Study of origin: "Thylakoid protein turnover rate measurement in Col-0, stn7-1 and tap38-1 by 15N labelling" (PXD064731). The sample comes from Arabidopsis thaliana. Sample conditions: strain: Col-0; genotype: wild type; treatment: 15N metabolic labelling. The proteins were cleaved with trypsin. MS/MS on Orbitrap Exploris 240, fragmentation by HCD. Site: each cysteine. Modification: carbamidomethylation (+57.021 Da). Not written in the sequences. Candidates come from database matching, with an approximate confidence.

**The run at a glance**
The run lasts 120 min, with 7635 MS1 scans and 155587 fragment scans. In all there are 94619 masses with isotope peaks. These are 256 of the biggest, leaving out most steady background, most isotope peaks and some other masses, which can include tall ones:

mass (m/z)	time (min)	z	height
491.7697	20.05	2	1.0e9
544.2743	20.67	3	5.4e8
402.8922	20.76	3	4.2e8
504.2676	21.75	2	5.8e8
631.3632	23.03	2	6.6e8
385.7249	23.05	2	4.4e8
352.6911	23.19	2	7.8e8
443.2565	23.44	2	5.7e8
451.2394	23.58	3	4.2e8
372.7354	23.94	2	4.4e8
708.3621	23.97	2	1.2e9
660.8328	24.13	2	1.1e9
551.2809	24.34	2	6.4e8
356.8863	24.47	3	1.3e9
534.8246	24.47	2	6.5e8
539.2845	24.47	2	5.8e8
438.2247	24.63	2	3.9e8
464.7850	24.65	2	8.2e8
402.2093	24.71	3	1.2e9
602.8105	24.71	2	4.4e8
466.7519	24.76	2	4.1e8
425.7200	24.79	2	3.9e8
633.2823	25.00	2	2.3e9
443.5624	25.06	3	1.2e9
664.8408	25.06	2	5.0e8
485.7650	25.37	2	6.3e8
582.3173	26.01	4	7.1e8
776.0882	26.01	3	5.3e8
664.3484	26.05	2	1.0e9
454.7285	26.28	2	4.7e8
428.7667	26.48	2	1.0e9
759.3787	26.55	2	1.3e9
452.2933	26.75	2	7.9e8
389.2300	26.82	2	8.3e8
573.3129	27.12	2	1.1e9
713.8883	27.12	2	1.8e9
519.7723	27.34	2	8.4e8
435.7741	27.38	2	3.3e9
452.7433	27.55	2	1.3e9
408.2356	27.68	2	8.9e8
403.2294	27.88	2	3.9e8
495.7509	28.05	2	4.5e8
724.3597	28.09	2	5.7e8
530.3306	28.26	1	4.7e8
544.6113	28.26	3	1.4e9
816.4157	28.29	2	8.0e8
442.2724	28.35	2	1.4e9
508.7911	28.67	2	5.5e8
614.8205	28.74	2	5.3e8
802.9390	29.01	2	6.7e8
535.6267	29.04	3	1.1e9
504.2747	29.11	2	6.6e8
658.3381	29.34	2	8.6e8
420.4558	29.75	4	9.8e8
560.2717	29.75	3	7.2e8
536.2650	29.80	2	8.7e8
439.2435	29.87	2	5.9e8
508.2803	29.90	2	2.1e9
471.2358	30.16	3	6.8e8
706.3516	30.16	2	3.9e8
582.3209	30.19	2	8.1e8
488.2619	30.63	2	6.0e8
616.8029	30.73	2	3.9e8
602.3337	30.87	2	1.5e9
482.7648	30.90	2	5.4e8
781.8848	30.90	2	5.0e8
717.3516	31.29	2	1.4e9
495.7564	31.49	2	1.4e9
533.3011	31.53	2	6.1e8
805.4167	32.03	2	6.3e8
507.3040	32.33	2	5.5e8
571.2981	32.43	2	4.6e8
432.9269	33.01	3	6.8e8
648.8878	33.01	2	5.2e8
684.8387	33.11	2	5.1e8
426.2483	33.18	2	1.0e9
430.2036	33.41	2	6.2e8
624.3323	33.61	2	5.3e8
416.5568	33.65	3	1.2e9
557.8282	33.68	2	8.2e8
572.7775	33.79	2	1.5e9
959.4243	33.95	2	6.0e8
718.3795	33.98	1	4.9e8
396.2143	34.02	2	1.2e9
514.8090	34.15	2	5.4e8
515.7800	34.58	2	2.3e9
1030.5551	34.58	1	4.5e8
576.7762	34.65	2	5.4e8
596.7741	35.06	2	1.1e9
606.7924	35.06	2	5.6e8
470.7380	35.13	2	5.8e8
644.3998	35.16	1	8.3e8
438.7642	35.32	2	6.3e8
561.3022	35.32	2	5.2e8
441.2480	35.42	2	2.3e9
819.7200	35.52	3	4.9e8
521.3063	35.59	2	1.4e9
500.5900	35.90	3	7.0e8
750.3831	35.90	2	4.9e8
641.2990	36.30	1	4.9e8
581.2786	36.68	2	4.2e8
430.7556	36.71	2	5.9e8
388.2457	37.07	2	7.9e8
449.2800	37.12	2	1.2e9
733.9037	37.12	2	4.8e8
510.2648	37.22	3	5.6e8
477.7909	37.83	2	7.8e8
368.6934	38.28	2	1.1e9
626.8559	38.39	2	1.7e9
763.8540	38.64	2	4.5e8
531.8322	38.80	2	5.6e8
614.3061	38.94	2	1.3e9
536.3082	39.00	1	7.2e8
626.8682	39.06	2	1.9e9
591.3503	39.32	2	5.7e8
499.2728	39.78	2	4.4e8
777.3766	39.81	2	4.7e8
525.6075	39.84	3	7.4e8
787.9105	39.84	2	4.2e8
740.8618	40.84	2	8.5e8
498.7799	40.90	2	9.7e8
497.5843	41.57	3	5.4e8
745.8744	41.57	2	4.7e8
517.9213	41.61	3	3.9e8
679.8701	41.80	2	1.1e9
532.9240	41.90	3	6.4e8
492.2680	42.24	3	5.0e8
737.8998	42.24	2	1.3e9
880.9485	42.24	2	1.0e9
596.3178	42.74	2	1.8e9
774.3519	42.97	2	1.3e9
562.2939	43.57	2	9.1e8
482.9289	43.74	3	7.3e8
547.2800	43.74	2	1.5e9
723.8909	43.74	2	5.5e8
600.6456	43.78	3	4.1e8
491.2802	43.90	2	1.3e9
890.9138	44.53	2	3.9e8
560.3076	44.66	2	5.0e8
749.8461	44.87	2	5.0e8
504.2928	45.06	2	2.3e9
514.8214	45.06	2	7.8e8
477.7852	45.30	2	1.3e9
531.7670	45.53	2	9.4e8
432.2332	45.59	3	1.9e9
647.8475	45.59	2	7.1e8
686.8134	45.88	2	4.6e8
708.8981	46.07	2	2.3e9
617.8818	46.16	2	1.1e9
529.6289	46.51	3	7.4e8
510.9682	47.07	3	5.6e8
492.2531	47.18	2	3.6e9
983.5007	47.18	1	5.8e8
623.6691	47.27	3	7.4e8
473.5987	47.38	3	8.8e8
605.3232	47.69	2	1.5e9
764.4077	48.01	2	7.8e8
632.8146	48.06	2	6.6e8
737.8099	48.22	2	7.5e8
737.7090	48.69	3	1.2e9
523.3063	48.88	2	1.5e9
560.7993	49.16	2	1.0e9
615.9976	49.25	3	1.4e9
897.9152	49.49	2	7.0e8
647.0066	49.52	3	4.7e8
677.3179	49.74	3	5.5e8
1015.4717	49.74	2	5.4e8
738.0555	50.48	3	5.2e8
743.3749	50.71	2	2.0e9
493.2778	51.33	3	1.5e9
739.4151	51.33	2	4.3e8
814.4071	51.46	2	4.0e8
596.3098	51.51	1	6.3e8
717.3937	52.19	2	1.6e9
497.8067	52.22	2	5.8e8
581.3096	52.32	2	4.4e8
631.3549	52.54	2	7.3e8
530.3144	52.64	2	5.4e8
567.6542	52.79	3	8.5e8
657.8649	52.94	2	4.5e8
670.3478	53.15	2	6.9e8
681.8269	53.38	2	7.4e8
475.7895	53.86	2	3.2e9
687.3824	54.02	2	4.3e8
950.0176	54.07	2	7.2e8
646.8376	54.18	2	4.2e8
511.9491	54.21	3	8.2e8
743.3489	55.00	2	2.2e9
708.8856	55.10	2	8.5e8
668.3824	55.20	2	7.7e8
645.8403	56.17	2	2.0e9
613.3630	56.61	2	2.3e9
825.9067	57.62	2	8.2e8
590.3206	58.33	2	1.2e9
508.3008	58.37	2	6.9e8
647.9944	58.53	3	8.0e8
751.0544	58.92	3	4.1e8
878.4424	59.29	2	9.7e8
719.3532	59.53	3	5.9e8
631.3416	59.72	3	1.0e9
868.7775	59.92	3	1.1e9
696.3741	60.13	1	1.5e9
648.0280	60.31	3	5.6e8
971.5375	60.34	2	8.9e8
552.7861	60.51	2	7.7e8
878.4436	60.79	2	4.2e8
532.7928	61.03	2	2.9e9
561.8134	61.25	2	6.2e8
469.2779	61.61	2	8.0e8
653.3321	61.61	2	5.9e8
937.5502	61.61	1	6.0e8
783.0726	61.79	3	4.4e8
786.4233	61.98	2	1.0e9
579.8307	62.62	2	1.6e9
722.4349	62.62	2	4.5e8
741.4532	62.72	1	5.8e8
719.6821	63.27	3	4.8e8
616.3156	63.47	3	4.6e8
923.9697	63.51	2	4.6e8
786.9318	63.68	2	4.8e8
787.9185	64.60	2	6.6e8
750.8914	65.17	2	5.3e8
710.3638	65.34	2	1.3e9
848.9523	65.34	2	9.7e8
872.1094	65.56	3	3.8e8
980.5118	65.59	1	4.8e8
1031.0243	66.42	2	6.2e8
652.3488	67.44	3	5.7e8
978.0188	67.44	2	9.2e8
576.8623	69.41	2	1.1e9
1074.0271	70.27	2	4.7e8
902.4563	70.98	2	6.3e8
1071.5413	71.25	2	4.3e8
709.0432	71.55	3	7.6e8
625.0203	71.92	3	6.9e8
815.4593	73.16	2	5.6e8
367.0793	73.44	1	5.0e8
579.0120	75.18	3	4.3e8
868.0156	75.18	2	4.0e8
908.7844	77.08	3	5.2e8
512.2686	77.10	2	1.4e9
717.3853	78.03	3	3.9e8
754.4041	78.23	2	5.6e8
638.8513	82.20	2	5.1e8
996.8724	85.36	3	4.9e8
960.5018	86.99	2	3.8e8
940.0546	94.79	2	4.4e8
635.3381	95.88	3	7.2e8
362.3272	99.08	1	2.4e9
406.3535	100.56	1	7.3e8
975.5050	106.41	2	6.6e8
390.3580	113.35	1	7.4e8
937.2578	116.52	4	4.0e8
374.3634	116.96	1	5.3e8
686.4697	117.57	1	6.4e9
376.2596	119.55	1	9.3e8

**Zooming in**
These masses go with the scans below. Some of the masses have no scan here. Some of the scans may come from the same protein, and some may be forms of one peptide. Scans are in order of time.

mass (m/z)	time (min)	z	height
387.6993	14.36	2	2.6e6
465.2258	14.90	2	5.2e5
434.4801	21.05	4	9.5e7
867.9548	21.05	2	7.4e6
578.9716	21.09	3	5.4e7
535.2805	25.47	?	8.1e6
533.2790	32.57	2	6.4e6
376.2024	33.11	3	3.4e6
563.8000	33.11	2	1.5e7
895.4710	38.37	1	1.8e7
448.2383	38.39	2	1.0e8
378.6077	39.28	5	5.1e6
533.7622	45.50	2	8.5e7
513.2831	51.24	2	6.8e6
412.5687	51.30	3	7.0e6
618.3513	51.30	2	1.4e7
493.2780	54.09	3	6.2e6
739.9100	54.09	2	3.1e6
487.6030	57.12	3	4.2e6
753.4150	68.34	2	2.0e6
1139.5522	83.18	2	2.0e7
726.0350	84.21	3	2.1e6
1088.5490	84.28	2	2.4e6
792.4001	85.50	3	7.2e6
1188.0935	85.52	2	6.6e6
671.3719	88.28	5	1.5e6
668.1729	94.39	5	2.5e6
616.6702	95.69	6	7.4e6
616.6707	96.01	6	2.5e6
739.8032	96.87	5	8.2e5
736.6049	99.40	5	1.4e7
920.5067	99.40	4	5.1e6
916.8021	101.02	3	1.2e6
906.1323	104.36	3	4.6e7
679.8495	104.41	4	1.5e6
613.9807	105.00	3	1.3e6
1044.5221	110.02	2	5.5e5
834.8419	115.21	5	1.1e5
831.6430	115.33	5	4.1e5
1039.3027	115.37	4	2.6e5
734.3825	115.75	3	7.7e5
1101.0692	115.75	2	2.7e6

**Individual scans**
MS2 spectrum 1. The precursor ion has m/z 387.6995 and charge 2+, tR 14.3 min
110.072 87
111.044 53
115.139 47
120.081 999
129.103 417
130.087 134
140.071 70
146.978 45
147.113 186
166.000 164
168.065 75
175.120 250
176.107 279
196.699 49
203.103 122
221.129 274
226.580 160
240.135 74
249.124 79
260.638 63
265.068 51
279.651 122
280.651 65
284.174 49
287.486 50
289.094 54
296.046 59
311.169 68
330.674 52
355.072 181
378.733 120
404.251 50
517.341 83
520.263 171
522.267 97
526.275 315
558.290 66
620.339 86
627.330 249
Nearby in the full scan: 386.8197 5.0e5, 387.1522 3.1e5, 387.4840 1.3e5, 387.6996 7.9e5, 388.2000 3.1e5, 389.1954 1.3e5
Peptide: FTGQGHK 90%
Protein: Photosystem I P700 chlorophyll a apoprotein A1 (psaA, P56766)
Peak identities: {"110.072": "imm. H", "120.081": "imm. F", "129.103": "y1-H2O", "130.087": "y1-NH3", "147.113": "y1", "221.129": "a2", "249.124": "b2", "284.174": "y2", "526.275": "y5", "627.330": "y6"}

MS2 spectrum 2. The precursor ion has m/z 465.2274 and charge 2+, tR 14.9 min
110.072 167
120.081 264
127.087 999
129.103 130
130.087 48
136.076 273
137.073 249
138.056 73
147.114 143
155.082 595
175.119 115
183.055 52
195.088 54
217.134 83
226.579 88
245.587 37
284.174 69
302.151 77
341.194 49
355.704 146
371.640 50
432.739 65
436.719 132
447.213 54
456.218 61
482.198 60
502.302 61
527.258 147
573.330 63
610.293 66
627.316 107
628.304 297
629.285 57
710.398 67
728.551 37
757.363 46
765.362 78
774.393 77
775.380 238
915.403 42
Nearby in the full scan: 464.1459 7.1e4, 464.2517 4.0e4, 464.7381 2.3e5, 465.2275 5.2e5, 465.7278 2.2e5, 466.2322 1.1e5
Peptide: GPFTGQ[+0.9840]GHK 98%
Protein: Photosystem I P700 chlorophyll a apoprotein A1 (psaA, P56766)
Peak identities: {"110.072": "imm. H", "120.081": "imm. F", "127.087": "a2", "129.103": "y1-H2O", "130.087": "y1-NH3", "137.073": "b2-H2O", "147.114": "y1", "155.082": "b2", "195.088": "internal-GH", "284.174": "y2", "302.151": "b3", "341.194": "y3", "436.719": "y8++", "456.218": "p-H2O++", "527.258": "y5", "610.293": "y6-H2O", "628.304": "y6", "757.363": "y7-H2O", "775.380": "y7"}

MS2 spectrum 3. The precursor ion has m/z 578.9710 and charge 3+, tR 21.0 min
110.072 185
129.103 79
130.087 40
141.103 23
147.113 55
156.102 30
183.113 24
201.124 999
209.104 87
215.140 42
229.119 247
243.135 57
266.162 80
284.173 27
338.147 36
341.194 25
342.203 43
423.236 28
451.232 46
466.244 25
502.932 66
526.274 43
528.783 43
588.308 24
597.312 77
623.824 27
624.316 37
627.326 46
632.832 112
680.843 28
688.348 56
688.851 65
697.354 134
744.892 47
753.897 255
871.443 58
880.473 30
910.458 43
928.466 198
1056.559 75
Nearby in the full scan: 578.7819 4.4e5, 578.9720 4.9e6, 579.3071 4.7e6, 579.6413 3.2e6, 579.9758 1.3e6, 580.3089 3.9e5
Against scan 1, the neutral mass is about 960.51 Da heavier. The peaks in common include scan 1's y1, y2, y5 and y6.
Peptide: DILEAHKGPFTGQGHK 99%
Protein: Photosystem I P700 chlorophyll a apoprotein A1 (psaA, P56766)
Peak identities: {"110.072": "imm. H", "129.103": "y1-H2O", "130.087": "y1-NH3", "147.113": "y1", "201.124": "a2", "209.104": "internal-AH", "215.140": "internal-LE-CO", "229.119": "b2", "243.135": "internal-LE", "266.162": "y2-H2O", "284.173": "y2", "338.147": "internal-EAH", "341.194": "y3", "342.203": "b3", "451.232": "internal-LEAH", "466.244": "internal-EAHK", "502.932": "y14+++", "526.274": "y5", "528.783": "y10++", "588.308": "y11-H2O++", "597.312": "y11++", "623.824": "y12-H2O++", "624.316": "y12-NH3++", "627.326": "y6", "632.832": "y12++", "688.348": "y13-H2O++", "688.851": "b13-H2O++", "697.354": "y13++", "744.892": "y14-H2O++", "753.897": "y14++", "871.443": "y8", "910.458": "y9-H2O", "928.466": "y9", "1056.559": "y10"}

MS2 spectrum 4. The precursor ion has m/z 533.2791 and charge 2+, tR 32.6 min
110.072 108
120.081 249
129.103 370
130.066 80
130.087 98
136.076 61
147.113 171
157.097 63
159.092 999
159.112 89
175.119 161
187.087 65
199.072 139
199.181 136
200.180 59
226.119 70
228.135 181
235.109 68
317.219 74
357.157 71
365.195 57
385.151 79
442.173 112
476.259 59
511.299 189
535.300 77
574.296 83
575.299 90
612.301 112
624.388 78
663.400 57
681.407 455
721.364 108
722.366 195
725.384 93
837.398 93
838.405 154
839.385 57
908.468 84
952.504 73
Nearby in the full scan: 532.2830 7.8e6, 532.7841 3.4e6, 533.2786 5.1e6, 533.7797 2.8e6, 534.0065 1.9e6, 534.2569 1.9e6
Peptide: TN[-17.0265]WGIGHGIK 75%
Protein: Photosystem I P700 chlorophyll a apoprotein A1 (psaA, P56766), if the peptide is right
Peak identities: {"110.072": "imm. H", "129.103": "y1-H2O", "130.087": "y1-NH3", "147.113": "y1", "159.092": "imm. W", "199.072": "b2", "228.135": "internal-GIG", "317.219": "y3", "357.157": "a3", "365.195": "internal-GIGH", "385.151": "b3", "442.173": "b4", "511.299": "y5", "624.388": "y6", "681.407": "y7"}

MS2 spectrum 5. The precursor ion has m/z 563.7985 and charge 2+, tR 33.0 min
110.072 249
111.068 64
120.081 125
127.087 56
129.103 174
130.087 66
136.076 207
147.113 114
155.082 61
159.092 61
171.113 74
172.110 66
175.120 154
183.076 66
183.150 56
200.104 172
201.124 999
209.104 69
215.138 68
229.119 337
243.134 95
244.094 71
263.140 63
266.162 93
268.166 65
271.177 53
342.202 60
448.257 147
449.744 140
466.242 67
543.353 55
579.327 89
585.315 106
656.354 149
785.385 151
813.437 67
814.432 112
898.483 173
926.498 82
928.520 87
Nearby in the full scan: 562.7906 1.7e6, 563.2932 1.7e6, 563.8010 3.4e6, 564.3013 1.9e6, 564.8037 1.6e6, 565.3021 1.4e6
Compared with scan 3, this peptide measures about 608.31 Da lighter. Shared peaks include scan 3's b2 and b3. Moved by the same mass, divided by the ion's charge: scan 3's y8 to 263.140 (y2 here), y10 to 448.257 (y4 here), y14++ to 449.744 (y8++ here).
Peptide: DILEAHKGPF 99%
Protein: Photosystem I P700 chlorophyll a apoprotein A1 (psaA, P56766)
Peak identities: {"110.072": "imm. H", "120.081": "imm. F", "127.087": "internal-GP-CO", "155.082": "internal-GP", "201.124": "a2", "209.104": "internal-AH", "215.138": "internal-LE-CO", "229.119": "b2", "243.134": "internal-LE", "263.140": "y2", "266.162": "internal-HK", "342.202": "b3", "448.257": "y4", "449.744": "y8++", "466.242": "internal-EAHK", "585.315": "y5", "656.354": "y6", "898.483": "y8"}

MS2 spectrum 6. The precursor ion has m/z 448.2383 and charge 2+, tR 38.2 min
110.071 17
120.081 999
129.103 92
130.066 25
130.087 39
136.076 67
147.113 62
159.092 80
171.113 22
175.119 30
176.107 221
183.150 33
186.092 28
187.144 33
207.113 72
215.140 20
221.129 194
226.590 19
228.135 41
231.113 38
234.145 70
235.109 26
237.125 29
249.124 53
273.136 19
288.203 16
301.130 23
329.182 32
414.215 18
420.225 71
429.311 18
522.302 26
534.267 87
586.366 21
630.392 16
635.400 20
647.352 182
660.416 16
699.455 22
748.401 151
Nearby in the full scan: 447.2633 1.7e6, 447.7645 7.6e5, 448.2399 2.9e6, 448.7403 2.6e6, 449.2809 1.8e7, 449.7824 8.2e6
Peptide: FTLNWSK 99%
Protein: Photosystem I P700 chlorophyll a apoprotein A1 (psaA, P56766)
Peak identities: {"120.081": "imm. F", "129.103": "y1-H2O", "130.087": "y1-NH3", "147.113": "y1", "159.092": "imm. W", "187.144": "internal-TL-CO", "215.140": "internal-TL", "221.129": "a2", "228.135": "internal-LN", "231.113": "b2-H2O", "234.145": "y2", "249.124": "b2", "273.136": "internal-NW-CO", "301.130": "internal-NW", "329.182": "internal-TLN", "414.215": "internal-LNW", "420.225": "y3", "534.267": "y4", "647.352": "y5", "748.401": "y6"}

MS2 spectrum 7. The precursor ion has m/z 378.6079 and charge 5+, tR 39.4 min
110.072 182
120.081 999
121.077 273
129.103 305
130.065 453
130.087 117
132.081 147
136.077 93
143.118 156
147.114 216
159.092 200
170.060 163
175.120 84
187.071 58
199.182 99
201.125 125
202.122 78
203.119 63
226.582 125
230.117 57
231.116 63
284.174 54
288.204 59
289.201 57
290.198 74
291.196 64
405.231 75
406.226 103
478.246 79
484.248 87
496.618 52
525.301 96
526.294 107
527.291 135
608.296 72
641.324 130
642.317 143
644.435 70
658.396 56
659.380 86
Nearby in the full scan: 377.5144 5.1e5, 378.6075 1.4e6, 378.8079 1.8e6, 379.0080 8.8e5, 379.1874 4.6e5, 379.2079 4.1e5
Peptide: TNWGIGHGIKDILEAHK 90%
Protein: Photosystem I P700 chlorophyll a apoprotein A1 (psaA, P56766)
Peak identities: {"110.072": "imm. H", "129.103": "y1-H2O", "130.087": "y1-NH3", "147.114": "y1", "159.092": "imm. W", "284.174": "y2", "484.248": "y4", "496.618": "y14+++", "525.301": "y9-NH3++", "659.380": "y12++"}

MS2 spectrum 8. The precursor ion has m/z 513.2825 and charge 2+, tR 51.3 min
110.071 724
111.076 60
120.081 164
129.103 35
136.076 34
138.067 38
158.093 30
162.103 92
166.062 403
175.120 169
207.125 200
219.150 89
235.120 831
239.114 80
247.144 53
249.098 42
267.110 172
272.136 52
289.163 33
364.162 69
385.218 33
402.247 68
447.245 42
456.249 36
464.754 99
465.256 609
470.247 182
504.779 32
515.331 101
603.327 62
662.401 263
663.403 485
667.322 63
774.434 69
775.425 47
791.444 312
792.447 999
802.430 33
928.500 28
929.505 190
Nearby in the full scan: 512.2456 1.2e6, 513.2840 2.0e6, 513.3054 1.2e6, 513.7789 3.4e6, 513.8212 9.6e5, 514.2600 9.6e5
Peptide: PHEFILNR 99%
Protein: Photosystem I P700 chlorophyll a apoprotein A1 (psaA, P56766)
Peak identities: {"110.071": "imm. H", "111.076": "imm. H M+1", "120.081": "imm. F", "158.093": "y1-NH3", "175.120": "y1", "207.125": "a2", "235.120": "b2", "239.114": "internal-HE-CO", "249.098": "internal-HE-H2O", "267.110": "internal-HE", "272.136": "y2-NH3", "289.163": "y2", "364.162": "b3", "385.218": "y3-NH3", "402.247": "y3", "464.754": "y7++", "515.331": "y4", "662.401": "y5", "791.444": "y6", "928.500": "y7"}

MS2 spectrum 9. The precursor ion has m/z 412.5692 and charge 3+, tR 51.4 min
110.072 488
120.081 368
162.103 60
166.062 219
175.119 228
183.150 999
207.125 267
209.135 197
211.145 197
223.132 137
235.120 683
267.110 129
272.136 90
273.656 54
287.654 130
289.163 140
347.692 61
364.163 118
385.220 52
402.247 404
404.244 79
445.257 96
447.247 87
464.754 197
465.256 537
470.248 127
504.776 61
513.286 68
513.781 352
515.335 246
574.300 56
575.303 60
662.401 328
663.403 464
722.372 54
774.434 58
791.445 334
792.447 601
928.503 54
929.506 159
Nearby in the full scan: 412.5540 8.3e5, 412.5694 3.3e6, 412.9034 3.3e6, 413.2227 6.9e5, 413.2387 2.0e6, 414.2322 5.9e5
Against scan 8, the neutral mass is about 210.14 Da heavier. The peaks in common include that scan's y1, y2, y3, y4, y5, y6, y7 and y7++. Moved by the same mass: that scan's b2 to 445.257 (b4 here), b3 to 574.300 (b5 here).
Peptide: PLPHEFILNR 99%
Protein: Photosystem I P700 chlorophyll a apoprotein A1 (psaA, P56766)
Peak identities: {"110.072": "imm. H", "120.081": "imm. F", "175.119": "y1", "183.150": "a2", "207.125": "internal-PH-CO", "211.145": "b2", "223.132": "b4++", "235.120": "internal-PH", "267.110": "internal-HE", "272.136": "y2-NH3", "287.654": "b5++", "289.163": "y2", "364.163": "internal-PHE", "385.220": "y3-NH3", "402.247": "y3", "445.257": "b4", "464.754": "y7++", "513.286": "y8++", "515.335": "y4", "574.300": "b5", "662.401": "y5", "791.445": "y6", "928.503": "y7"}

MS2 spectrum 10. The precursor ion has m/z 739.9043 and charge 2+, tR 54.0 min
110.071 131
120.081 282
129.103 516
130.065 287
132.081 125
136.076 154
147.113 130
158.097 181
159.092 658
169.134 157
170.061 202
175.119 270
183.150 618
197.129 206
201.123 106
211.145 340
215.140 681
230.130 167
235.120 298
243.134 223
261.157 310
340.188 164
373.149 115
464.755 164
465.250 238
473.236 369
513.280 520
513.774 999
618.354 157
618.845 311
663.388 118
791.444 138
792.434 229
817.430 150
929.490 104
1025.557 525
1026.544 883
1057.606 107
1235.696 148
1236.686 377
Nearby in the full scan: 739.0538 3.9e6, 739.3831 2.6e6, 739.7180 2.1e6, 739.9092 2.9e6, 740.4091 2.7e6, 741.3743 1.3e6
Peptide: EIPLPHEFILN[+0.9840]R 90%
Protein: Photosystem I P700 chlorophyll a apoprotein A1 (psaA, P56766)
Peak identities: {"110.071": "imm. H", "120.081": "imm. F", "175.119": "y1", "183.150": "internal-IP-CO", "211.145": "internal-IP", "215.140": "a2", "235.120": "internal-PH", "243.134": "b2", "340.188": "b3", "465.250": "y7++", "513.774": "y8++", "618.845": "y10++", "663.388": "y5", "792.434": "y6", "929.490": "y7", "1026.544": "y8", "1236.686": "y10"}

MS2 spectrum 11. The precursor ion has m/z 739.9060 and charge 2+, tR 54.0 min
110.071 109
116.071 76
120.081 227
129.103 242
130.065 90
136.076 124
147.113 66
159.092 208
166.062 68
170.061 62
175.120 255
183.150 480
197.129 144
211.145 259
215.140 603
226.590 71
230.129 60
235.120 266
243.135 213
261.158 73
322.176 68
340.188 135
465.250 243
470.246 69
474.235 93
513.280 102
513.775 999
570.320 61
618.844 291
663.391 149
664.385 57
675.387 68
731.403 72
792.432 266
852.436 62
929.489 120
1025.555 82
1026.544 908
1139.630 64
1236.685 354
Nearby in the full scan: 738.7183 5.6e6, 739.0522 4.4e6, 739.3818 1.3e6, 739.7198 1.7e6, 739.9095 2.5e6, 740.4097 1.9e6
The same precursor as scan 10 and at about the same time. Shared peaks include scan 10's y5, y6, y7, y7++, y8, y8++, y10 and y10++.
Peptide: EIPLPHEFILN[+0.9840]R 90%
Protein: Photosystem I P700 chlorophyll a apoprotein A1 (psaA, P56766)
Peak identities: {"110.071": "imm. H", "120.081": "imm. F", "175.120": "y1", "183.150": "internal-IP-CO", "211.145": "internal-IP", "215.140": "a2", "235.120": "internal-PH", "243.135": "b2", "322.176": "b3-H2O", "340.188": "b3", "465.250": "y7++", "513.775": "y8++", "570.320": "y9++", "618.844": "y10++", "663.391": "y5", "675.387": "y11++", "731.403": "p-NH3++", "792.432": "y6", "929.489": "y7", "1026.544": "y8", "1139.630": "y9", "1236.685": "y10"}

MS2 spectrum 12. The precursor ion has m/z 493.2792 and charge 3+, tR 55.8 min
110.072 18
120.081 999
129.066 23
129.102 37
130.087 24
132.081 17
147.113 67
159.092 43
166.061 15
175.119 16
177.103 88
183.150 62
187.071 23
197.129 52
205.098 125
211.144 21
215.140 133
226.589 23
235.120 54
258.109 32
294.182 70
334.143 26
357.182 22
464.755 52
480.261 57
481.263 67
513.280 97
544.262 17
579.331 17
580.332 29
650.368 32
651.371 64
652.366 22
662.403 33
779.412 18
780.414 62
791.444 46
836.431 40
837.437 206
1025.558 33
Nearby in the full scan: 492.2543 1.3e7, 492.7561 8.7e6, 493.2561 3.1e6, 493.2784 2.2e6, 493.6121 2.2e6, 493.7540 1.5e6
Compared with scan 10, the neutral mass is about 0.98 Da lighter. Recurring here: that scan's y1. Moved by the same mass, divided by the ion's charge: scan 10's y5 to 662.403, y6 to 791.444, y7++ to 464.755, y8 to 1025.558, y8++ to 513.280.
Peptide: EIPLPHEFILNR 90%
Protein: Photosystem I P700 chlorophyll a apoprotein A1 (psaA, P56766)
Peak identities: {"110.072": "imm. H", "120.081": "imm. F", "175.119": "y1", "183.150": "internal-IP-CO", "211.144": "internal-IP", "215.140": "a2", "235.120": "internal-PH", "464.755": "y7++", "513.280": "y8++", "652.366": "b11++", "662.403": "y5", "791.444": "y6", "1025.558": "y8"}
Apparently also in the isolation window: FGEAVWFK (2+), giving y1 147.113, b2 205.098, y2 294.182, b3 334.143, y3 480.261, y4 579.331, y5 650.368, y6 779.412, y7 836.431

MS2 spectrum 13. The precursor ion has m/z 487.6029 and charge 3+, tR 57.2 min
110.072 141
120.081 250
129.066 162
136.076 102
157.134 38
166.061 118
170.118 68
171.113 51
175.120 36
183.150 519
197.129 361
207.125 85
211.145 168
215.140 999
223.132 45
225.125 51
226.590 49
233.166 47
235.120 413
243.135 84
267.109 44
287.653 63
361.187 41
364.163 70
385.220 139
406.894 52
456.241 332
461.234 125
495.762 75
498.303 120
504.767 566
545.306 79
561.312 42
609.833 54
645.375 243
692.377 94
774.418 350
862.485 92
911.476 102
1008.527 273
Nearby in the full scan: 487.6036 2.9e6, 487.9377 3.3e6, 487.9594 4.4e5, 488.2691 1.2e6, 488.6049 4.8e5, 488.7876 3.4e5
Relative to scan 12, the neutral mass is about 17.03 Da lighter. Recurring here: that scan's y1. Moved by the same mass, divided by the ion's charge: scan 12's y5 to 645.375, y6 to 774.418, y7++ to 456.241, y8 to 1008.527, y8++ to 504.767.
Peptide: EIPLPHEFILN[-17.0265]R 75%
Protein: Photosystem I P700 chlorophyll a apoprotein A1 (psaA, P56766), if the peptide is right
Peak identities: {"110.072": "imm. H", "120.081": "imm. F", "175.120": "y1", "183.150": "internal-IP-CO", "207.125": "internal-PH-CO", "211.145": "internal-IP", "215.140": "a2", "225.125": "b2-H2O", "235.120": "internal-PH", "243.135": "b2", "267.109": "internal-HE", "364.163": "internal-PHE", "385.220": "y3", "406.894": "y10+++", "456.241": "y7++", "495.762": "y8-H2O++", "498.303": "y4", "504.767": "y8++", "561.312": "y9++", "609.833": "y10++", "645.375": "y5", "774.418": "y6", "911.476": "y7", "1008.527": "y8"}

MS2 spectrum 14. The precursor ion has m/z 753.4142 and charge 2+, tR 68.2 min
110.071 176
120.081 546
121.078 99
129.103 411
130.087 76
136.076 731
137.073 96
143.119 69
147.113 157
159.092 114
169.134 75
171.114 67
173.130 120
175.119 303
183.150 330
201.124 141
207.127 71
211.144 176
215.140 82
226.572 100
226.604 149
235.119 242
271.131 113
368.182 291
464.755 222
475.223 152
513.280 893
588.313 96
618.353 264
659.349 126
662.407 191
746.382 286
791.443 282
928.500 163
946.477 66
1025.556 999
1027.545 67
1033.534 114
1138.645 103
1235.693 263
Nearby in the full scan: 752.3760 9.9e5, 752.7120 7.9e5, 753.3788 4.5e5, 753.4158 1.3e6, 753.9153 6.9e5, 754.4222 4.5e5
Compared with scan 12, this peptide measures about 28.00 Da heavier. Recurring here: scan 12's y1, y5, y6, y7++, y8 and y8++.
Peptide: [+27.9949]-EIPLPHEFILNR 85%
Protein: Photosystem I P700 chlorophyll a apoprotein A1 (psaA, P56766)
Peak identities: {"110.071": "imm. H", "120.081": "imm. F", "175.119": "y1", "183.150": "internal-IP-CO", "207.127": "internal-PH-CO", "211.144": "internal-IP", "235.119": "internal-PH", "271.131": "b2", "368.182": "b3", "464.755": "y7++", "513.280": "y8++", "618.353": "y10++", "662.407": "y5", "791.443": "y6", "928.500": "y7", "1025.556": "y8", "1138.645": "y9", "1235.693": "y10"}

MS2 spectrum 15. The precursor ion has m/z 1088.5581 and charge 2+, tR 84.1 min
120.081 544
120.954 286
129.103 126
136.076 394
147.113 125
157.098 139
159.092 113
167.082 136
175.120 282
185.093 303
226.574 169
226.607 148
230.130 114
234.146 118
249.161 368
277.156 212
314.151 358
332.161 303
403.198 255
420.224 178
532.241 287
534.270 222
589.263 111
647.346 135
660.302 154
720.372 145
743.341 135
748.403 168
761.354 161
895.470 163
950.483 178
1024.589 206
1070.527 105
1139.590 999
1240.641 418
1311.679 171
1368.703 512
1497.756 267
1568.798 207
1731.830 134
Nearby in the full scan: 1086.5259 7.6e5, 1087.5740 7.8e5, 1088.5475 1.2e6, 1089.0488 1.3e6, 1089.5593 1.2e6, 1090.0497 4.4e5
Compared with scan 6, the neutral mass is about 1280.64 Da heavier. Shared peaks include scan 6's y1, y2, y3, y4 and y6.
Peptide: LYPSFAEGATPFFTLNWSK 90%
Protein: Photosystem I P700 chlorophyll a apoprotein A1 (psaA, P56766)
Peak identities: {"120.081": "imm. F", "129.103": "y1-H2O", "136.076": "imm. Y", "147.113": "y1", "157.098": "internal-PS-CO", "159.092": "imm. W", "167.082": "internal-PS-H2O", "185.093": "internal-PS", "234.146": "y2", "249.161": "a2", "277.156": "b2", "314.151": "internal-PSF-H2O", "332.161": "internal-PSF", "403.198": "y3-NH3", "420.224": "y3", "532.241": "internal-PSFAE", "534.270": "y4", "589.263": "internal-PSFAEG", "720.372": "internal-PFFTLN", "748.403": "y6", "895.470": "y7", "1139.590": "y9", "1240.641": "y10", "1311.679": "y11", "1368.703": "y12", "1497.756": "y13"}

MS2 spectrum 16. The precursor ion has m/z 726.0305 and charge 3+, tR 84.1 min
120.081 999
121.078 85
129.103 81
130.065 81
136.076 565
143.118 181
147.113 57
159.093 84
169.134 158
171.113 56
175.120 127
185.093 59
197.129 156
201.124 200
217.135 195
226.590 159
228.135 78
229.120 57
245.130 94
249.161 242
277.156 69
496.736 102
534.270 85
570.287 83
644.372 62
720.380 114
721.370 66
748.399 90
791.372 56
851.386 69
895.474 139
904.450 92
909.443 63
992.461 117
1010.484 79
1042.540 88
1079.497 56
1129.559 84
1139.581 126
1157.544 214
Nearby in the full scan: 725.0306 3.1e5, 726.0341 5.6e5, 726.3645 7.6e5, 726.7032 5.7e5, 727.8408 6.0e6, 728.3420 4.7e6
The same neutral mass as scan 15, in a different charge state and at about the same time. Shared peaks include scan 15's b2, y1, y4, y6, y7 and y9.
Peptide: LYPSFAEGATPFFTLNWSK 90%
Protein: Photosystem I P700 chlorophyll a apoprotein A1 (psaA, P56766)
Peak identities: {"120.081": "imm. F", "129.103": "y1-H2O", "136.076": "imm. Y", "147.113": "y1", "159.093": "imm. W", "185.093": "internal-PS", "217.135": "internal-PF-CO", "228.135": "internal-LN", "245.130": "internal-PF", "249.161": "a2", "277.156": "b2", "534.270": "y4", "720.380": "internal-PFFTLN", "748.399": "y6", "895.474": "y7", "1042.540": "y8", "1139.581": "y9"}

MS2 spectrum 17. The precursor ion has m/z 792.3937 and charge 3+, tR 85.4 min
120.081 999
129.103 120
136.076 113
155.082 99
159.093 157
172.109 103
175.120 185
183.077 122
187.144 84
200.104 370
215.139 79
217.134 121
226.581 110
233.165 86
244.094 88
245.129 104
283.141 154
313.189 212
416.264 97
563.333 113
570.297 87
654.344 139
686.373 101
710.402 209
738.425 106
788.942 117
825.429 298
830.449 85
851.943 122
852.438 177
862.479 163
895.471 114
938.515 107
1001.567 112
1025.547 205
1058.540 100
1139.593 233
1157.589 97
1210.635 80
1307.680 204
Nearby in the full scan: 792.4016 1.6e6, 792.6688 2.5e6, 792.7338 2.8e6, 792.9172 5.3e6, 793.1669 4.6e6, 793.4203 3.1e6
Peptide: AQLYPSFAEGATPFFTLNWSK 60%
Protein: Photosystem I P700 chlorophyll a apoprotein A1 (psaA, P56766), if the peptide is right
Peak identities: {"120.081": "imm. F", "129.103": "y1-H2O", "136.076": "imm. Y", "159.093": "imm. W", "172.109": "a2", "183.077": "b2-NH3", "200.104": "b2", "313.189": "b3", "570.297": "y9++", "895.471": "y7", "1139.593": "y9"}

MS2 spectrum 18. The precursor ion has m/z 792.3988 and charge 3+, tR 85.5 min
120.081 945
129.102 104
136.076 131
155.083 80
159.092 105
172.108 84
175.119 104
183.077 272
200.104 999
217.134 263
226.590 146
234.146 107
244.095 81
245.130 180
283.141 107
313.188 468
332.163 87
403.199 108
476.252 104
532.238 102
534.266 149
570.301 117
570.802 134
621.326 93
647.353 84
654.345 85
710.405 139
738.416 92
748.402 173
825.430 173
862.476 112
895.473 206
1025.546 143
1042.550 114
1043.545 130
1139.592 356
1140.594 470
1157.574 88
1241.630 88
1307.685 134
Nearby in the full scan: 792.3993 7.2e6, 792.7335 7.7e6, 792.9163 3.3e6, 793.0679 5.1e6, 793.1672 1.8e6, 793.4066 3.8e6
Against scan 15, the neutral mass is about 199.07 Da heavier. The peaks in common include that scan's y2, y4, y6, y7 and y9.
Peptide: AQLYPSFAEGATPFFTLNWSK 99%
Protein: Photosystem I P700 chlorophyll a apoprotein A1 (psaA, P56766)
Peak identities: {"120.081": "imm. F", "129.102": "y1-H2O", "136.076": "imm. Y", "159.092": "imm. W", "172.108": "a2", "183.077": "b2-NH3", "200.104": "b2", "217.134": "internal-PF-CO", "234.146": "y2", "245.130": "internal-PF", "313.188": "b3", "332.163": "internal-PSF", "403.199": "y3-NH3", "476.252": "b4", "532.238": "internal-PSFAE", "534.266": "y4", "570.301": "y9++", "570.802": "y9++ M+1", "647.353": "y5", "748.402": "y6", "895.473": "y7", "1139.592": "y9", "1140.594": "y9 M+1"}

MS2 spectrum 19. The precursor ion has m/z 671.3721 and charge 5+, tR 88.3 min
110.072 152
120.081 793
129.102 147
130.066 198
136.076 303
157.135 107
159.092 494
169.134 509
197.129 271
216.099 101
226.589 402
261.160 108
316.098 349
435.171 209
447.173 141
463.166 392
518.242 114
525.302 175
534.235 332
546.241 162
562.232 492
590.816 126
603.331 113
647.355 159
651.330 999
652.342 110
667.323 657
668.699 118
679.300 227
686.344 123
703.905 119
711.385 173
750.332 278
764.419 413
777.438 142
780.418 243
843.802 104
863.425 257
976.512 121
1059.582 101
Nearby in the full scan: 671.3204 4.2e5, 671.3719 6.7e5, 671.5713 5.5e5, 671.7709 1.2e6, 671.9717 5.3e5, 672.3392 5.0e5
Peptide: PVTGGLWLTDIAHHHLAIAILFLIAGHM[+15.9949]YR 90%
Protein: Photosystem I P700 chlorophyll a apoprotein A1 (psaA, P56766)
Peak identities: {"110.072": "imm. H", "120.081": "imm. F", "136.076": "imm. Y", "159.092": "imm. W", "169.134": "a2", "197.129": "b2", "216.099": "internal-TGG", "525.302": "b6", "668.699": "b19+++", "679.300": "y5", "686.344": "y6-CH4SO", "711.385": "b7", "750.332": "y6", "843.802": "y22+++", "863.425": "y7", "976.512": "y8", "1059.582": "y9-CH4SO"}

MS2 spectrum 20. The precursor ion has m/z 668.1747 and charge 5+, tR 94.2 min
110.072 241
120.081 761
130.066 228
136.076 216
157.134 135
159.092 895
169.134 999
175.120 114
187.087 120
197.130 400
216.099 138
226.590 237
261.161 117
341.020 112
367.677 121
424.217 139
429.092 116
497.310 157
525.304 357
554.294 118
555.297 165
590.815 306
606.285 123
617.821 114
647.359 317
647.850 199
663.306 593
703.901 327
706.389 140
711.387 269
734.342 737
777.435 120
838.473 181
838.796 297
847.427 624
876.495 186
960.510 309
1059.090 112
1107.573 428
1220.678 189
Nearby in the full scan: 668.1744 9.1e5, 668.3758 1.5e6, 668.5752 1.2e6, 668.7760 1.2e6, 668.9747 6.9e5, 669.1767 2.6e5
Compared with scan 19, the neutral mass is about 15.99 Da lighter. Recurring here: that scan's b2, b6 and b7. Moved by the same mass: scan 19's y5 to 663.306, y6 to 734.342, y7 to 847.427, y8 to 960.510.
Peptide: PVTGGLWLTDIAHHHLAIAILFLIAGHMYR 90%
Protein: Photosystem I P700 chlorophyll a apoprotein A1 (psaA, P56766)
Peak identities: {"110.072": "imm. H", "120.081": "imm. F", "136.076": "imm. Y", "159.092": "imm. W", "169.134": "a2", "175.120": "y1", "197.130": "b2", "216.099": "internal-TGG", "261.161": "internal-LF", "367.677": "y6++", "424.217": "y7++", "497.310": "a6", "525.304": "b6", "554.294": "y9++", "606.285": "y4", "663.306": "y5", "706.389": "b20+++", "711.387": "b7", "734.342": "y6", "847.427": "y7", "960.510": "y8", "1059.090": "b20++", "1107.573": "y9", "1220.678": "y10"}

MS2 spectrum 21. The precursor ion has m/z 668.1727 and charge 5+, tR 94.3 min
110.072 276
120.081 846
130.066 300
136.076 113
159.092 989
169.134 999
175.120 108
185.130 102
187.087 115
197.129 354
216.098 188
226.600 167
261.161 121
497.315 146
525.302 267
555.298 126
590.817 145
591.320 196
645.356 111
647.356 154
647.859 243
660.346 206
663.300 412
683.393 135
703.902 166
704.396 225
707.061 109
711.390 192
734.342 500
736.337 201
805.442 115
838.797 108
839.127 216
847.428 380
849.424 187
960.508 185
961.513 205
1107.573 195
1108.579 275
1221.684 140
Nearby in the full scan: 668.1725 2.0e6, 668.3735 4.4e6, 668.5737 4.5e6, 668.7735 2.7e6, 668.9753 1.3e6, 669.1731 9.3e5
The same precursor as scan 20 and at about the same time. Recurring here: that scan's b6, b7, y1, y5, y6, y7, y8 and y9.
Peptide: PVTGGLWLTDIAHHHLAIAILFLIAGHMYR 90%
Protein: Photosystem I P700 chlorophyll a apoprotein A1 (psaA, P56766)
Peak identities: {"110.072": "imm. H", "120.081": "imm. F", "136.076": "imm. Y", "159.092": "imm. W", "169.134": "a2", "175.120": "y1", "185.130": "internal-IA", "197.129": "b2", "216.098": "internal-TGG", "226.600": "y3-NH3++", "261.161": "internal-LF", "525.302": "b6", "663.300": "y5", "683.393": "a7", "711.390": "b7", "734.342": "y6", "847.428": "y7", "960.508": "y8", "961.513": "y8 M+1", "1107.573": "y9"}

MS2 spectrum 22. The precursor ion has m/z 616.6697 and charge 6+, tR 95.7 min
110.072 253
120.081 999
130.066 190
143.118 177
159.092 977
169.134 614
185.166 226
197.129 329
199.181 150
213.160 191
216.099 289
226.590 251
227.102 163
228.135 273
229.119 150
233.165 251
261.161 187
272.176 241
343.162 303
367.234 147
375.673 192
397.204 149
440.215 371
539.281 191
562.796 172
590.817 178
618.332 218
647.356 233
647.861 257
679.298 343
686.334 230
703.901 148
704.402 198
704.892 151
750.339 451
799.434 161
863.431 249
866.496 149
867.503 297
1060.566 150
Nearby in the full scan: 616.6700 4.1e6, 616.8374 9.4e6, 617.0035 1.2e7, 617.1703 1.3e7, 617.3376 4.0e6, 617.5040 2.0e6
Against scan 19, this peptide measures about 342.15 Da heavier. Shared peaks include scan 19's y5, y6 and y7. Moved by the same mass: scan 19's b2 to 539.281 (b6 here).
Peptide: GGLDPVTGGLWLTDIAHHHLAIAILFLIAGHM[+15.9949]YR 60%
Protein: Photosystem I P700 chlorophyll a apoprotein A1 (psaA, P56766), if the peptide is right
Peak identities: {"110.072": "imm. H", "120.081": "imm. F", "159.092": "imm. W", "169.134": "internal-PV-CO", "197.129": "internal-PV", "216.099": "internal-TGG", "227.102": "y5+++", "228.135": "b3", "229.119": "internal-LD", "233.165": "internal-LF-CO", "261.161": "internal-LF", "343.162": "b4", "375.673": "y6++", "440.215": "b5", "539.281": "b6", "679.298": "y5", "686.334": "y6-CH4SO", "750.339": "y6", "863.431": "y7"}

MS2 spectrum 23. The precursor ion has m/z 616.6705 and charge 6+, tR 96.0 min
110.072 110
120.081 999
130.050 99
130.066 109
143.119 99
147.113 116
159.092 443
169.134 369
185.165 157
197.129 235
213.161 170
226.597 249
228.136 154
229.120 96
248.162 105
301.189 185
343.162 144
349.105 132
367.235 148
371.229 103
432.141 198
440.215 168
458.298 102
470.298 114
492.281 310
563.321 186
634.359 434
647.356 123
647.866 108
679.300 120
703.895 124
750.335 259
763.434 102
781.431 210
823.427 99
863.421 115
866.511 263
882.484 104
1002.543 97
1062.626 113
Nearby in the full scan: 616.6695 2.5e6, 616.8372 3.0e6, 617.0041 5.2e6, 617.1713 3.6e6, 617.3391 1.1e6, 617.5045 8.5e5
Against scan 19, this peptide measures about 342.16 Da heavier. Recurring here: scan 19's y5, y6 and y7.
Peptide: GGLDPVTGGLWLTDIAHHHLAIAILFLIAGHM[+15.9949]YR 60%
Protein: Photosystem I P700 chlorophyll a apoprotein A1 (psaA, P56766), if the peptide is right
Peak identities: {"110.072": "imm. H", "120.081": "imm. F", "159.092": "imm. W", "228.136": "b3", "343.162": "b4", "440.215": "b5", "679.300": "y5", "750.335": "y6", "863.421": "y7"}

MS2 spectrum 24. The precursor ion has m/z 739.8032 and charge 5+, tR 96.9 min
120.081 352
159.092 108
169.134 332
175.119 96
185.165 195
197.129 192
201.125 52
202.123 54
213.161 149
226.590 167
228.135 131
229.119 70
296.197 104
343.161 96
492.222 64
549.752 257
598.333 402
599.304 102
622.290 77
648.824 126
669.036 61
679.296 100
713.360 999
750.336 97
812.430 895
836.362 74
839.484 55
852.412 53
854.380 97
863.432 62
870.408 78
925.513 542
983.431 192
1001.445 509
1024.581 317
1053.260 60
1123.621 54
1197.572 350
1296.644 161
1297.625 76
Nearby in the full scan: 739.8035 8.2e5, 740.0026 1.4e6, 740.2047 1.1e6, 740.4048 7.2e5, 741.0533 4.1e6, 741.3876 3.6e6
Peptide: GGLDPVTGGLWLTDIAHHHLAIAILFLIAGHM[+15.9949]YR 60%
Protein: Photosystem I P700 chlorophyll a apoprotein A1 (psaA, P56766), if the peptide is right
Peak identities: {"120.081": "imm. F", "159.092": "imm. W", "175.119": "y1", "228.135": "b3", "343.161": "b4", "679.296": "y5", "750.336": "y6"}

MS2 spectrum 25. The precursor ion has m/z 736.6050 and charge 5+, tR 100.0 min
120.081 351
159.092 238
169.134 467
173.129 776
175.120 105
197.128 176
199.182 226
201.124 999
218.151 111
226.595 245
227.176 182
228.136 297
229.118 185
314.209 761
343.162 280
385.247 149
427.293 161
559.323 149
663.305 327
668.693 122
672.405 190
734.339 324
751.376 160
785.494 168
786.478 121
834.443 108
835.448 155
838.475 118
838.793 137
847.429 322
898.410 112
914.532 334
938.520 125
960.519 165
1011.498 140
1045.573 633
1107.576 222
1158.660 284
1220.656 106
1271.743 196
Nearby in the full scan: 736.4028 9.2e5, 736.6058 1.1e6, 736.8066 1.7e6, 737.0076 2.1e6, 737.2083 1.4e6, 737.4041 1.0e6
Relative to scan 20, this peptide measures about 342.15 Da heavier. Recurring here: scan 20's y1, y5, y6, y7, y8, y9 and y10.
Peptide: GGLDPVTGGLWLTDIAHHHLAIAILFLIAGHMYR 90%
Protein: Photosystem I P700 chlorophyll a apoprotein A1 (psaA, P56766)
Peak identities: {"120.081": "imm. F", "159.092": "imm. W", "175.120": "y1", "228.136": "b3", "343.162": "b4", "663.305": "y5", "734.339": "y6", "838.475": "y22+++", "847.429": "y7", "960.519": "y8", "1107.576": "y9", "1220.656": "y10"}
Apparently also in the isolation window: TVLIMELINNIAK (2+), giving b2 201.124, y2 218.151, b3 314.209, b4 427.293, y5 559.323, y6 672.405, y7 785.494, y8 914.532, y9 1045.573, y10 1158.660, y11 1271.743

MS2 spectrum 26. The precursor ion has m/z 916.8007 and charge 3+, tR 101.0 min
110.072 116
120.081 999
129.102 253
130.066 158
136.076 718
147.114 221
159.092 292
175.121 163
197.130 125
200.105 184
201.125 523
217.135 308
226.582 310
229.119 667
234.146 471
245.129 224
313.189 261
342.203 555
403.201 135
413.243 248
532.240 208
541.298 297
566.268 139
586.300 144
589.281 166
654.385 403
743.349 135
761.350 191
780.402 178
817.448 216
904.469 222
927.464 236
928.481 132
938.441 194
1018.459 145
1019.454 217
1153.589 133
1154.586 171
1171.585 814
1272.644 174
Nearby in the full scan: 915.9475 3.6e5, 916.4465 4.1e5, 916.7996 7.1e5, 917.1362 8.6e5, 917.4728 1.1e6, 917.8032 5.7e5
Peptide: DLLAQLYPSFAEGATPFFTLNW[+31.9898]SK 85%
Protein: Photosystem I P700 chlorophyll a apoprotein A1 (psaA, P56766)
Peak identities: {"120.081": "imm. F", "129.102": "y1-H2O", "136.076": "imm. Y", "147.114": "y1", "159.092": "imm. W", "200.105": "internal-AQ", "201.125": "a2", "217.135": "internal-PF-CO", "229.119": "b2", "234.146": "y2", "245.129": "internal-PF", "313.189": "internal-LAQ", "342.203": "b3", "403.201": "internal-PSFA", "413.243": "b4", "532.240": "internal-PSFAE", "541.298": "b5", "566.268": "y4", "586.300": "y9++", "654.385": "b6", "780.402": "y6", "817.448": "b7", "927.464": "y7", "1153.589": "y9-H2O", "1154.586": "y9-H2O M+1", "1171.585": "y9", "1272.644": "y10"}

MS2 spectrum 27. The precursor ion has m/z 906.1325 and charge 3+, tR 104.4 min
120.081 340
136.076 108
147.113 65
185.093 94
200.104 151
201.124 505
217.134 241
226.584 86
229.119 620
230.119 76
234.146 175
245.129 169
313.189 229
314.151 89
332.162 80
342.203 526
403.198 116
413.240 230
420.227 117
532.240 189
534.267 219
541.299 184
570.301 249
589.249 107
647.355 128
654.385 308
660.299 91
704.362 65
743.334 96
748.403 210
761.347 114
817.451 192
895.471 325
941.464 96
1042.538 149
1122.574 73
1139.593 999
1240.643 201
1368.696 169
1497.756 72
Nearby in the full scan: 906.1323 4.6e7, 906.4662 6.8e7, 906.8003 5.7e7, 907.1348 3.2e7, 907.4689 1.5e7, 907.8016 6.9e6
Against scan 26, the neutral mass is about 32.00 Da lighter. Recurring here: scan 26's b2, b3, b4, b5, b6, b7, y1 and y2. Shifted by that mass, divided by the ion's charge: that scan's y4 to 534.267, y6 to 748.403, y7 to 895.471, y9 to 1139.593, y9++ to 570.301.
Peptide: DLLAQLYPSFAEGATPFFTLNWSK 99%
Protein: Photosystem I P700 chlorophyll a apoprotein A1 (psaA, P56766)
Peak identities: {"120.081": "imm. F", "136.076": "imm. Y", "147.113": "y1", "185.093": "internal-PS", "200.104": "internal-AQ", "201.124": "a2", "217.134": "internal-PF-CO", "229.119": "b2", "234.146": "y2", "245.129": "internal-PF", "313.189": "internal-LAQ", "314.151": "internal-PSF-H2O", "332.162": "internal-PSF", "342.203": "b3", "403.198": "y3-NH3", "413.240": "b4", "420.227": "y3", "532.240": "internal-PSFAE", "534.267": "y4", "541.299": "b5", "570.301": "y9++", "647.355": "y5", "654.385": "b6", "748.403": "y6", "817.451": "b7", "895.471": "y7", "941.464": "y17-H2O++", "1042.538": "y8", "1122.574": "y9-NH3", "1139.593": "y9", "1240.643": "y10", "1368.696": "y12", "1497.756": "y13"}

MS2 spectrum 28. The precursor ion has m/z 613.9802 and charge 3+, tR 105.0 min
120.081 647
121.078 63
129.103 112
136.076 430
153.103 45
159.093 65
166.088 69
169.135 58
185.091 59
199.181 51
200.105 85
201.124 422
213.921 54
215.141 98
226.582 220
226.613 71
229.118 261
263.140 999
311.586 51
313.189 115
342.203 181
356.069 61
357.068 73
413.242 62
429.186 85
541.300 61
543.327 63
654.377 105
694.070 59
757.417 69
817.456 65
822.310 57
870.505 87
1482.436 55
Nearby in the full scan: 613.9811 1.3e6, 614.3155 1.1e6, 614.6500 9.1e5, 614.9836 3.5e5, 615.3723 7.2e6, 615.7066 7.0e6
Compared with scan 27, this peptide measures about 876.46 Da lighter. Recurring here: that scan's b2, b3, b4, b5, b6 and b7. Moved by the same mass: scan 27's y9 to 263.140 (y2 here).
Peptide: DLLAQLYPSFAEGATPF 99%
Protein: Photosystem I P700 chlorophyll a apoprotein A1 (psaA, P56766)
Peak identities: {"120.081": "imm. F", "136.076": "imm. Y", "166.088": "y1", "185.091": "internal-PS", "200.105": "internal-AQ", "201.124": "a2", "229.118": "b2", "263.140": "y2", "313.189": "internal-LAQ", "342.203": "b3", "413.242": "b4", "541.300": "b5", "654.377": "b6", "817.456": "b7"}

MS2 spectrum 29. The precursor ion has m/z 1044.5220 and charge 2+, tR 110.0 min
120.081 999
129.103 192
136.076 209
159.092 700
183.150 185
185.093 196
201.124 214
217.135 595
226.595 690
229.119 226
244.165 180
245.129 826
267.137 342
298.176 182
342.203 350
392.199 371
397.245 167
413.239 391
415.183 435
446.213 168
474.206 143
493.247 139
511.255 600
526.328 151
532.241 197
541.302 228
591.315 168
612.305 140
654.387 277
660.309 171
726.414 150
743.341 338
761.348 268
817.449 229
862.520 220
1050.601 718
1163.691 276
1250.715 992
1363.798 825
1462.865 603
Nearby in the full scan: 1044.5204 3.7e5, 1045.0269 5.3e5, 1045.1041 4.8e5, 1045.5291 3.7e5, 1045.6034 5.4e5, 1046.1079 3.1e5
Against scan 28, this peptide measures about 248.11 Da heavier. Shared peaks include that scan's b2, b3, b4, b5, b6 and b7. Moved by the same mass: scan 28's y2 to 511.255 (y4 here).
Peptide: DLLAQLYPSFAEGATPFFT 99%
Protein: Photosystem I P700 chlorophyll a apoprotein A1 (psaA, P56766)
Peak identities: {"120.081": "imm. F", "136.076": "imm. Y", "201.124": "a2", "229.119": "b2", "267.137": "y2", "342.203": "b3", "392.199": "internal-PFF", "413.239": "b4", "493.247": "y4-H2O", "511.255": "y4", "532.241": "internal-PSFAE", "541.302": "b5", "612.305": "y5", "654.387": "b6", "817.449": "b7"}

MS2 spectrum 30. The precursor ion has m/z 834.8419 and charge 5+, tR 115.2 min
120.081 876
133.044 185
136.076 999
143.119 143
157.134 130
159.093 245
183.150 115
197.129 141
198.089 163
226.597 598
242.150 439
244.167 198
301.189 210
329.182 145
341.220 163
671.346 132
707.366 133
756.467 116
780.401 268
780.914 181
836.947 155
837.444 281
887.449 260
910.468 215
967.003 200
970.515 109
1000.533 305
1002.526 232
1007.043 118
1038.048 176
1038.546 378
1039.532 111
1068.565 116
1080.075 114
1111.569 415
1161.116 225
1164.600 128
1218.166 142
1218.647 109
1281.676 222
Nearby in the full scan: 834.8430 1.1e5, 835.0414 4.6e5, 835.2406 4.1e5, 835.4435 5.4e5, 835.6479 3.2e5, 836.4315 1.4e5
Peptide: ASGITSELQLYCTAIGALVFAALM[+15.9949]LFAGWFHYHKAAPK 90%
Protein: Photosystem I P700 chlorophyll a apoprotein A1 (psaA, P56766)
Peak identities: {"120.081": "imm. F", "133.044": "imm. C(cam)", "136.076": "imm. Y", "159.093": "imm. W", "198.089": "b3-H2O", "242.150": "internal-LQ", "244.167": "y2", "301.189": "a4", "329.182": "b4", "341.220": "internal-GALV", "671.346": "y11++", "780.401": "y13++", "836.947": "y14++", "837.444": "y14++ M+1", "887.449": "b9", "910.468": "y15++", "967.003": "y16++", "1000.533": "b10", "1002.526": "y17++", "1038.048": "y18++", "1038.546": "y18++ M+1", "1111.569": "y19++", "1161.116": "y20++", "1218.647": "y32+++", "1281.676": "y23++"}

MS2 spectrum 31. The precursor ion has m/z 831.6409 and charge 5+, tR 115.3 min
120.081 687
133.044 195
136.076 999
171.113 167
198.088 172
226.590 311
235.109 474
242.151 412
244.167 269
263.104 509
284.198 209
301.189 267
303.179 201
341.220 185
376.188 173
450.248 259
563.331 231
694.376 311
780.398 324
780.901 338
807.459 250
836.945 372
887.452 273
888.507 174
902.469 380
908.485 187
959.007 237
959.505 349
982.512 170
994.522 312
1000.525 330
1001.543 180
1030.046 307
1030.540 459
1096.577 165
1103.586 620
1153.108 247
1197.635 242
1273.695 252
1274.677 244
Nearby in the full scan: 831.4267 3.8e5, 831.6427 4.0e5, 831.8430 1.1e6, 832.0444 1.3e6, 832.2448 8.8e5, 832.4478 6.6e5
Against scan 30, this peptide measures about 16.01 Da lighter. Shared peaks include that scan's b9, b10, y2, y13++ and y14++. Shifted by that mass, divided by the ion's charge: that scan's y15++ to 902.469, y16++ to 959.007, y17++ to 994.522, y18++ to 1030.046, y19++ to 1103.586.
Peptide: ASGITSELQLYCTAIGALVFAALMLFAGWFHYHKAAPK 90%
Protein: Photosystem I P700 chlorophyll a apoprotein A1 (psaA, P56766)
Peak identities: {"120.081": "imm. F", "133.044": "imm. C(cam)", "136.076": "imm. Y", "171.113": "internal-GI", "198.088": "b3-H2O", "242.151": "internal-LQ", "244.167": "y2", "284.198": "internal-ALV", "341.220": "internal-GALV", "780.398": "y13++", "780.901": "y13++ M+1", "836.945": "y14++", "887.452": "b9", "902.469": "y15++", "959.007": "y16++", "959.505": "y16++ M+1", "982.512": "b10-H2O", "994.522": "y17++", "1000.525": "b10", "1030.046": "y18++", "1030.540": "y18++ M+1", "1103.586": "y19++", "1153.108": "y20++", "1273.695": "y23++"}

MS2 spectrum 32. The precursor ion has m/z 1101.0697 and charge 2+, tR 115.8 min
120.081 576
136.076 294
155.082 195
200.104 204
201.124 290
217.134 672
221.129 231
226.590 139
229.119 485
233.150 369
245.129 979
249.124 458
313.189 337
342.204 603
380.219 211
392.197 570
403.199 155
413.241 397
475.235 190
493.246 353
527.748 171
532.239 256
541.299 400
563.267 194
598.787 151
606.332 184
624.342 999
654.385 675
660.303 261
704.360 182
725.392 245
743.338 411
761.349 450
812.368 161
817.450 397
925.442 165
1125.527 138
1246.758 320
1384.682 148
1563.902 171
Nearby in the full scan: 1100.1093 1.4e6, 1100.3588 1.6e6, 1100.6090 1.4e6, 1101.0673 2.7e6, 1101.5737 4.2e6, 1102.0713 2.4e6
Relative to scan 29, the neutral mass is about 113.10 Da heavier. The peaks in common include that scan's b2, b3, b4, b5, b6 and b7. Moved by the same mass: that scan's y4 to 624.342 (y5 here), y5 to 725.392 (y6 here).
Peptide: DLLAQLYPSFAEGATPFFTL 99%
Protein: Photosystem I P700 chlorophyll a apoprotein A1 (psaA, P56766)
Peak identities: {"120.081": "imm. F", "136.076": "imm. Y", "200.104": "internal-AQ", "201.124": "a2", "217.134": "internal-PF-CO", "221.129": "internal-FT-CO", "229.119": "b2", "233.150": "y2", "245.129": "internal-PF", "249.124": "internal-FT", "313.189": "internal-LAQ", "342.204": "b3", "380.219": "y3", "392.197": "internal-PFF", "403.199": "internal-PSFA", "413.241": "b4", "493.246": "internal-TPFF", "532.239": "internal-PSFAE", "541.299": "b5", "606.332": "y5-H2O", "624.342": "y5", "654.385": "b6", "725.392": "y6", "817.450": "b7", "1384.682": "y13"}

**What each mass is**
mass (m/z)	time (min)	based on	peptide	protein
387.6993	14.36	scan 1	FTGQGHK	psaA
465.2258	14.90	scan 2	GPFTGQ[+0.9840]GHK	psaA
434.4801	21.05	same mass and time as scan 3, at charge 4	DILEAHKGPFTGQGHK	psaA
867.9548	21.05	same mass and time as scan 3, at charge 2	DILEAHKGPFTGQGHK	psaA
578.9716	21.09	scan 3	DILEAHKGPFTGQGHK	psaA
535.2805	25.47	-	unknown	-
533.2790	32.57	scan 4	TN[-17.0265]WGIGHGIK (uncertain)	psaA, if the peptide is right
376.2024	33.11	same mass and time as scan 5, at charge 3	DILEAHKGPF	psaA
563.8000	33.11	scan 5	DILEAHKGPF	psaA
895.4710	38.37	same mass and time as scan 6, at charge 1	FTLNWSK	psaA
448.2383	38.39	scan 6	FTLNWSK	psaA
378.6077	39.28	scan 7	TNWGIGHGIKDILEAHK	psaA
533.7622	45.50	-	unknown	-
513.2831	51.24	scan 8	PHEFILNR	psaA
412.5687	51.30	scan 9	PLPHEFILNR	psaA
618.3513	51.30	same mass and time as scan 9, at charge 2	PLPHEFILNR	psaA
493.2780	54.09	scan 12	EIPLPHEFILNR	psaA
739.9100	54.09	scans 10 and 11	EIPLPHEFILN[+0.9840]R	psaA
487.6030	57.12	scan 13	EIPLPHEFILN[-17.0265]R (uncertain)	psaA, if the peptide is right
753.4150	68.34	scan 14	[+27.9949]-EIPLPHEFILNR	psaA
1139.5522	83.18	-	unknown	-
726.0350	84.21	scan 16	LYPSFAEGATPFFTLNWSK	psaA
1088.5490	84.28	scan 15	LYPSFAEGATPFFTLNWSK	psaA
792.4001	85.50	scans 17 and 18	AQLYPSFAEGATPFFTLNWSK	psaA
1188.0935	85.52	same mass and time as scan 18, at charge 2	AQLYPSFAEGATPFFTLNWSK	psaA
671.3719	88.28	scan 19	PVTGGLWLTDIAHHHLAIAILFLIAGHM[+15.9949]YR	psaA
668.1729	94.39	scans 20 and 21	PVTGGLWLTDIAHHHLAIAILFLIAGHMYR	psaA
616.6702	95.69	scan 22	GGLDPVTGGLWLTDIAHHHLAIAILFLIAGHM[+15.9949]YR (uncertain)	psaA, if the peptide is right
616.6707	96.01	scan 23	GGLDPVTGGLWLTDIAHHHLAIAILFLIAGHM[+15.9949]YR (uncertain)	psaA, if the peptide is right
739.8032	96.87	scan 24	GGLDPVTGGLWLTDIAHHHLAIAILFLIAGHM[+15.9949]YR (uncertain)	psaA, if the peptide is right
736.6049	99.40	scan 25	GGLDPVTGGLWLTDIAHHHLAIAILFLIAGHMYR	psaA
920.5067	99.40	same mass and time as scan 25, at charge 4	GGLDPVTGGLWLTDIAHHHLAIAILFLIAGHMYR	psaA
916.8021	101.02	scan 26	DLLAQLYPSFAEGATPFFTLNW[+31.9898]SK	psaA
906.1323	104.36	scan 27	DLLAQLYPSFAEGATPFFTLNWSK	psaA
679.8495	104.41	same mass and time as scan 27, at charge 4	DLLAQLYPSFAEGATPFFTLNWSK	psaA
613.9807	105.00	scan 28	DLLAQLYPSFAEGATPF	psaA
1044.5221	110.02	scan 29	DLLAQLYPSFAEGATPFFT	psaA
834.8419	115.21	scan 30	ASGITSELQLYCTAIGALVFAALM[+15.9949]LFAGWFHYHKAAPK	psaA
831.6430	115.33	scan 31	ASGITSELQLYCTAIGALVFAALMLFAGWFHYHKAAPK	psaA
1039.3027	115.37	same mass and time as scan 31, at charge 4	ASGITSELQLYCTAIGALVFAALMLFAGWFHYHKAAPK	psaA
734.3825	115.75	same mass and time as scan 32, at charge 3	DLLAQLYPSFAEGATPFFTL	psaA
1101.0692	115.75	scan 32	DLLAQLYPSFAEGATPFFTL	psaA

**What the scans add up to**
- Scans 1, 2, 3, 5, 6, 7, 8, 9, 10, 11, 12, 14, 15, 16, 18, 19, 20, 21, 25, 26, 27, 28, 29, 30, 31 and 32: 18 peptides of Photosystem I P700 chlorophyll a apoprotein A1 (psaA, P56766). These scans cover residues 147-184, 233-268 and 277-336 of its 750 residues. Scans 4, 13, 17, 22, 23 and 24 may belong here too.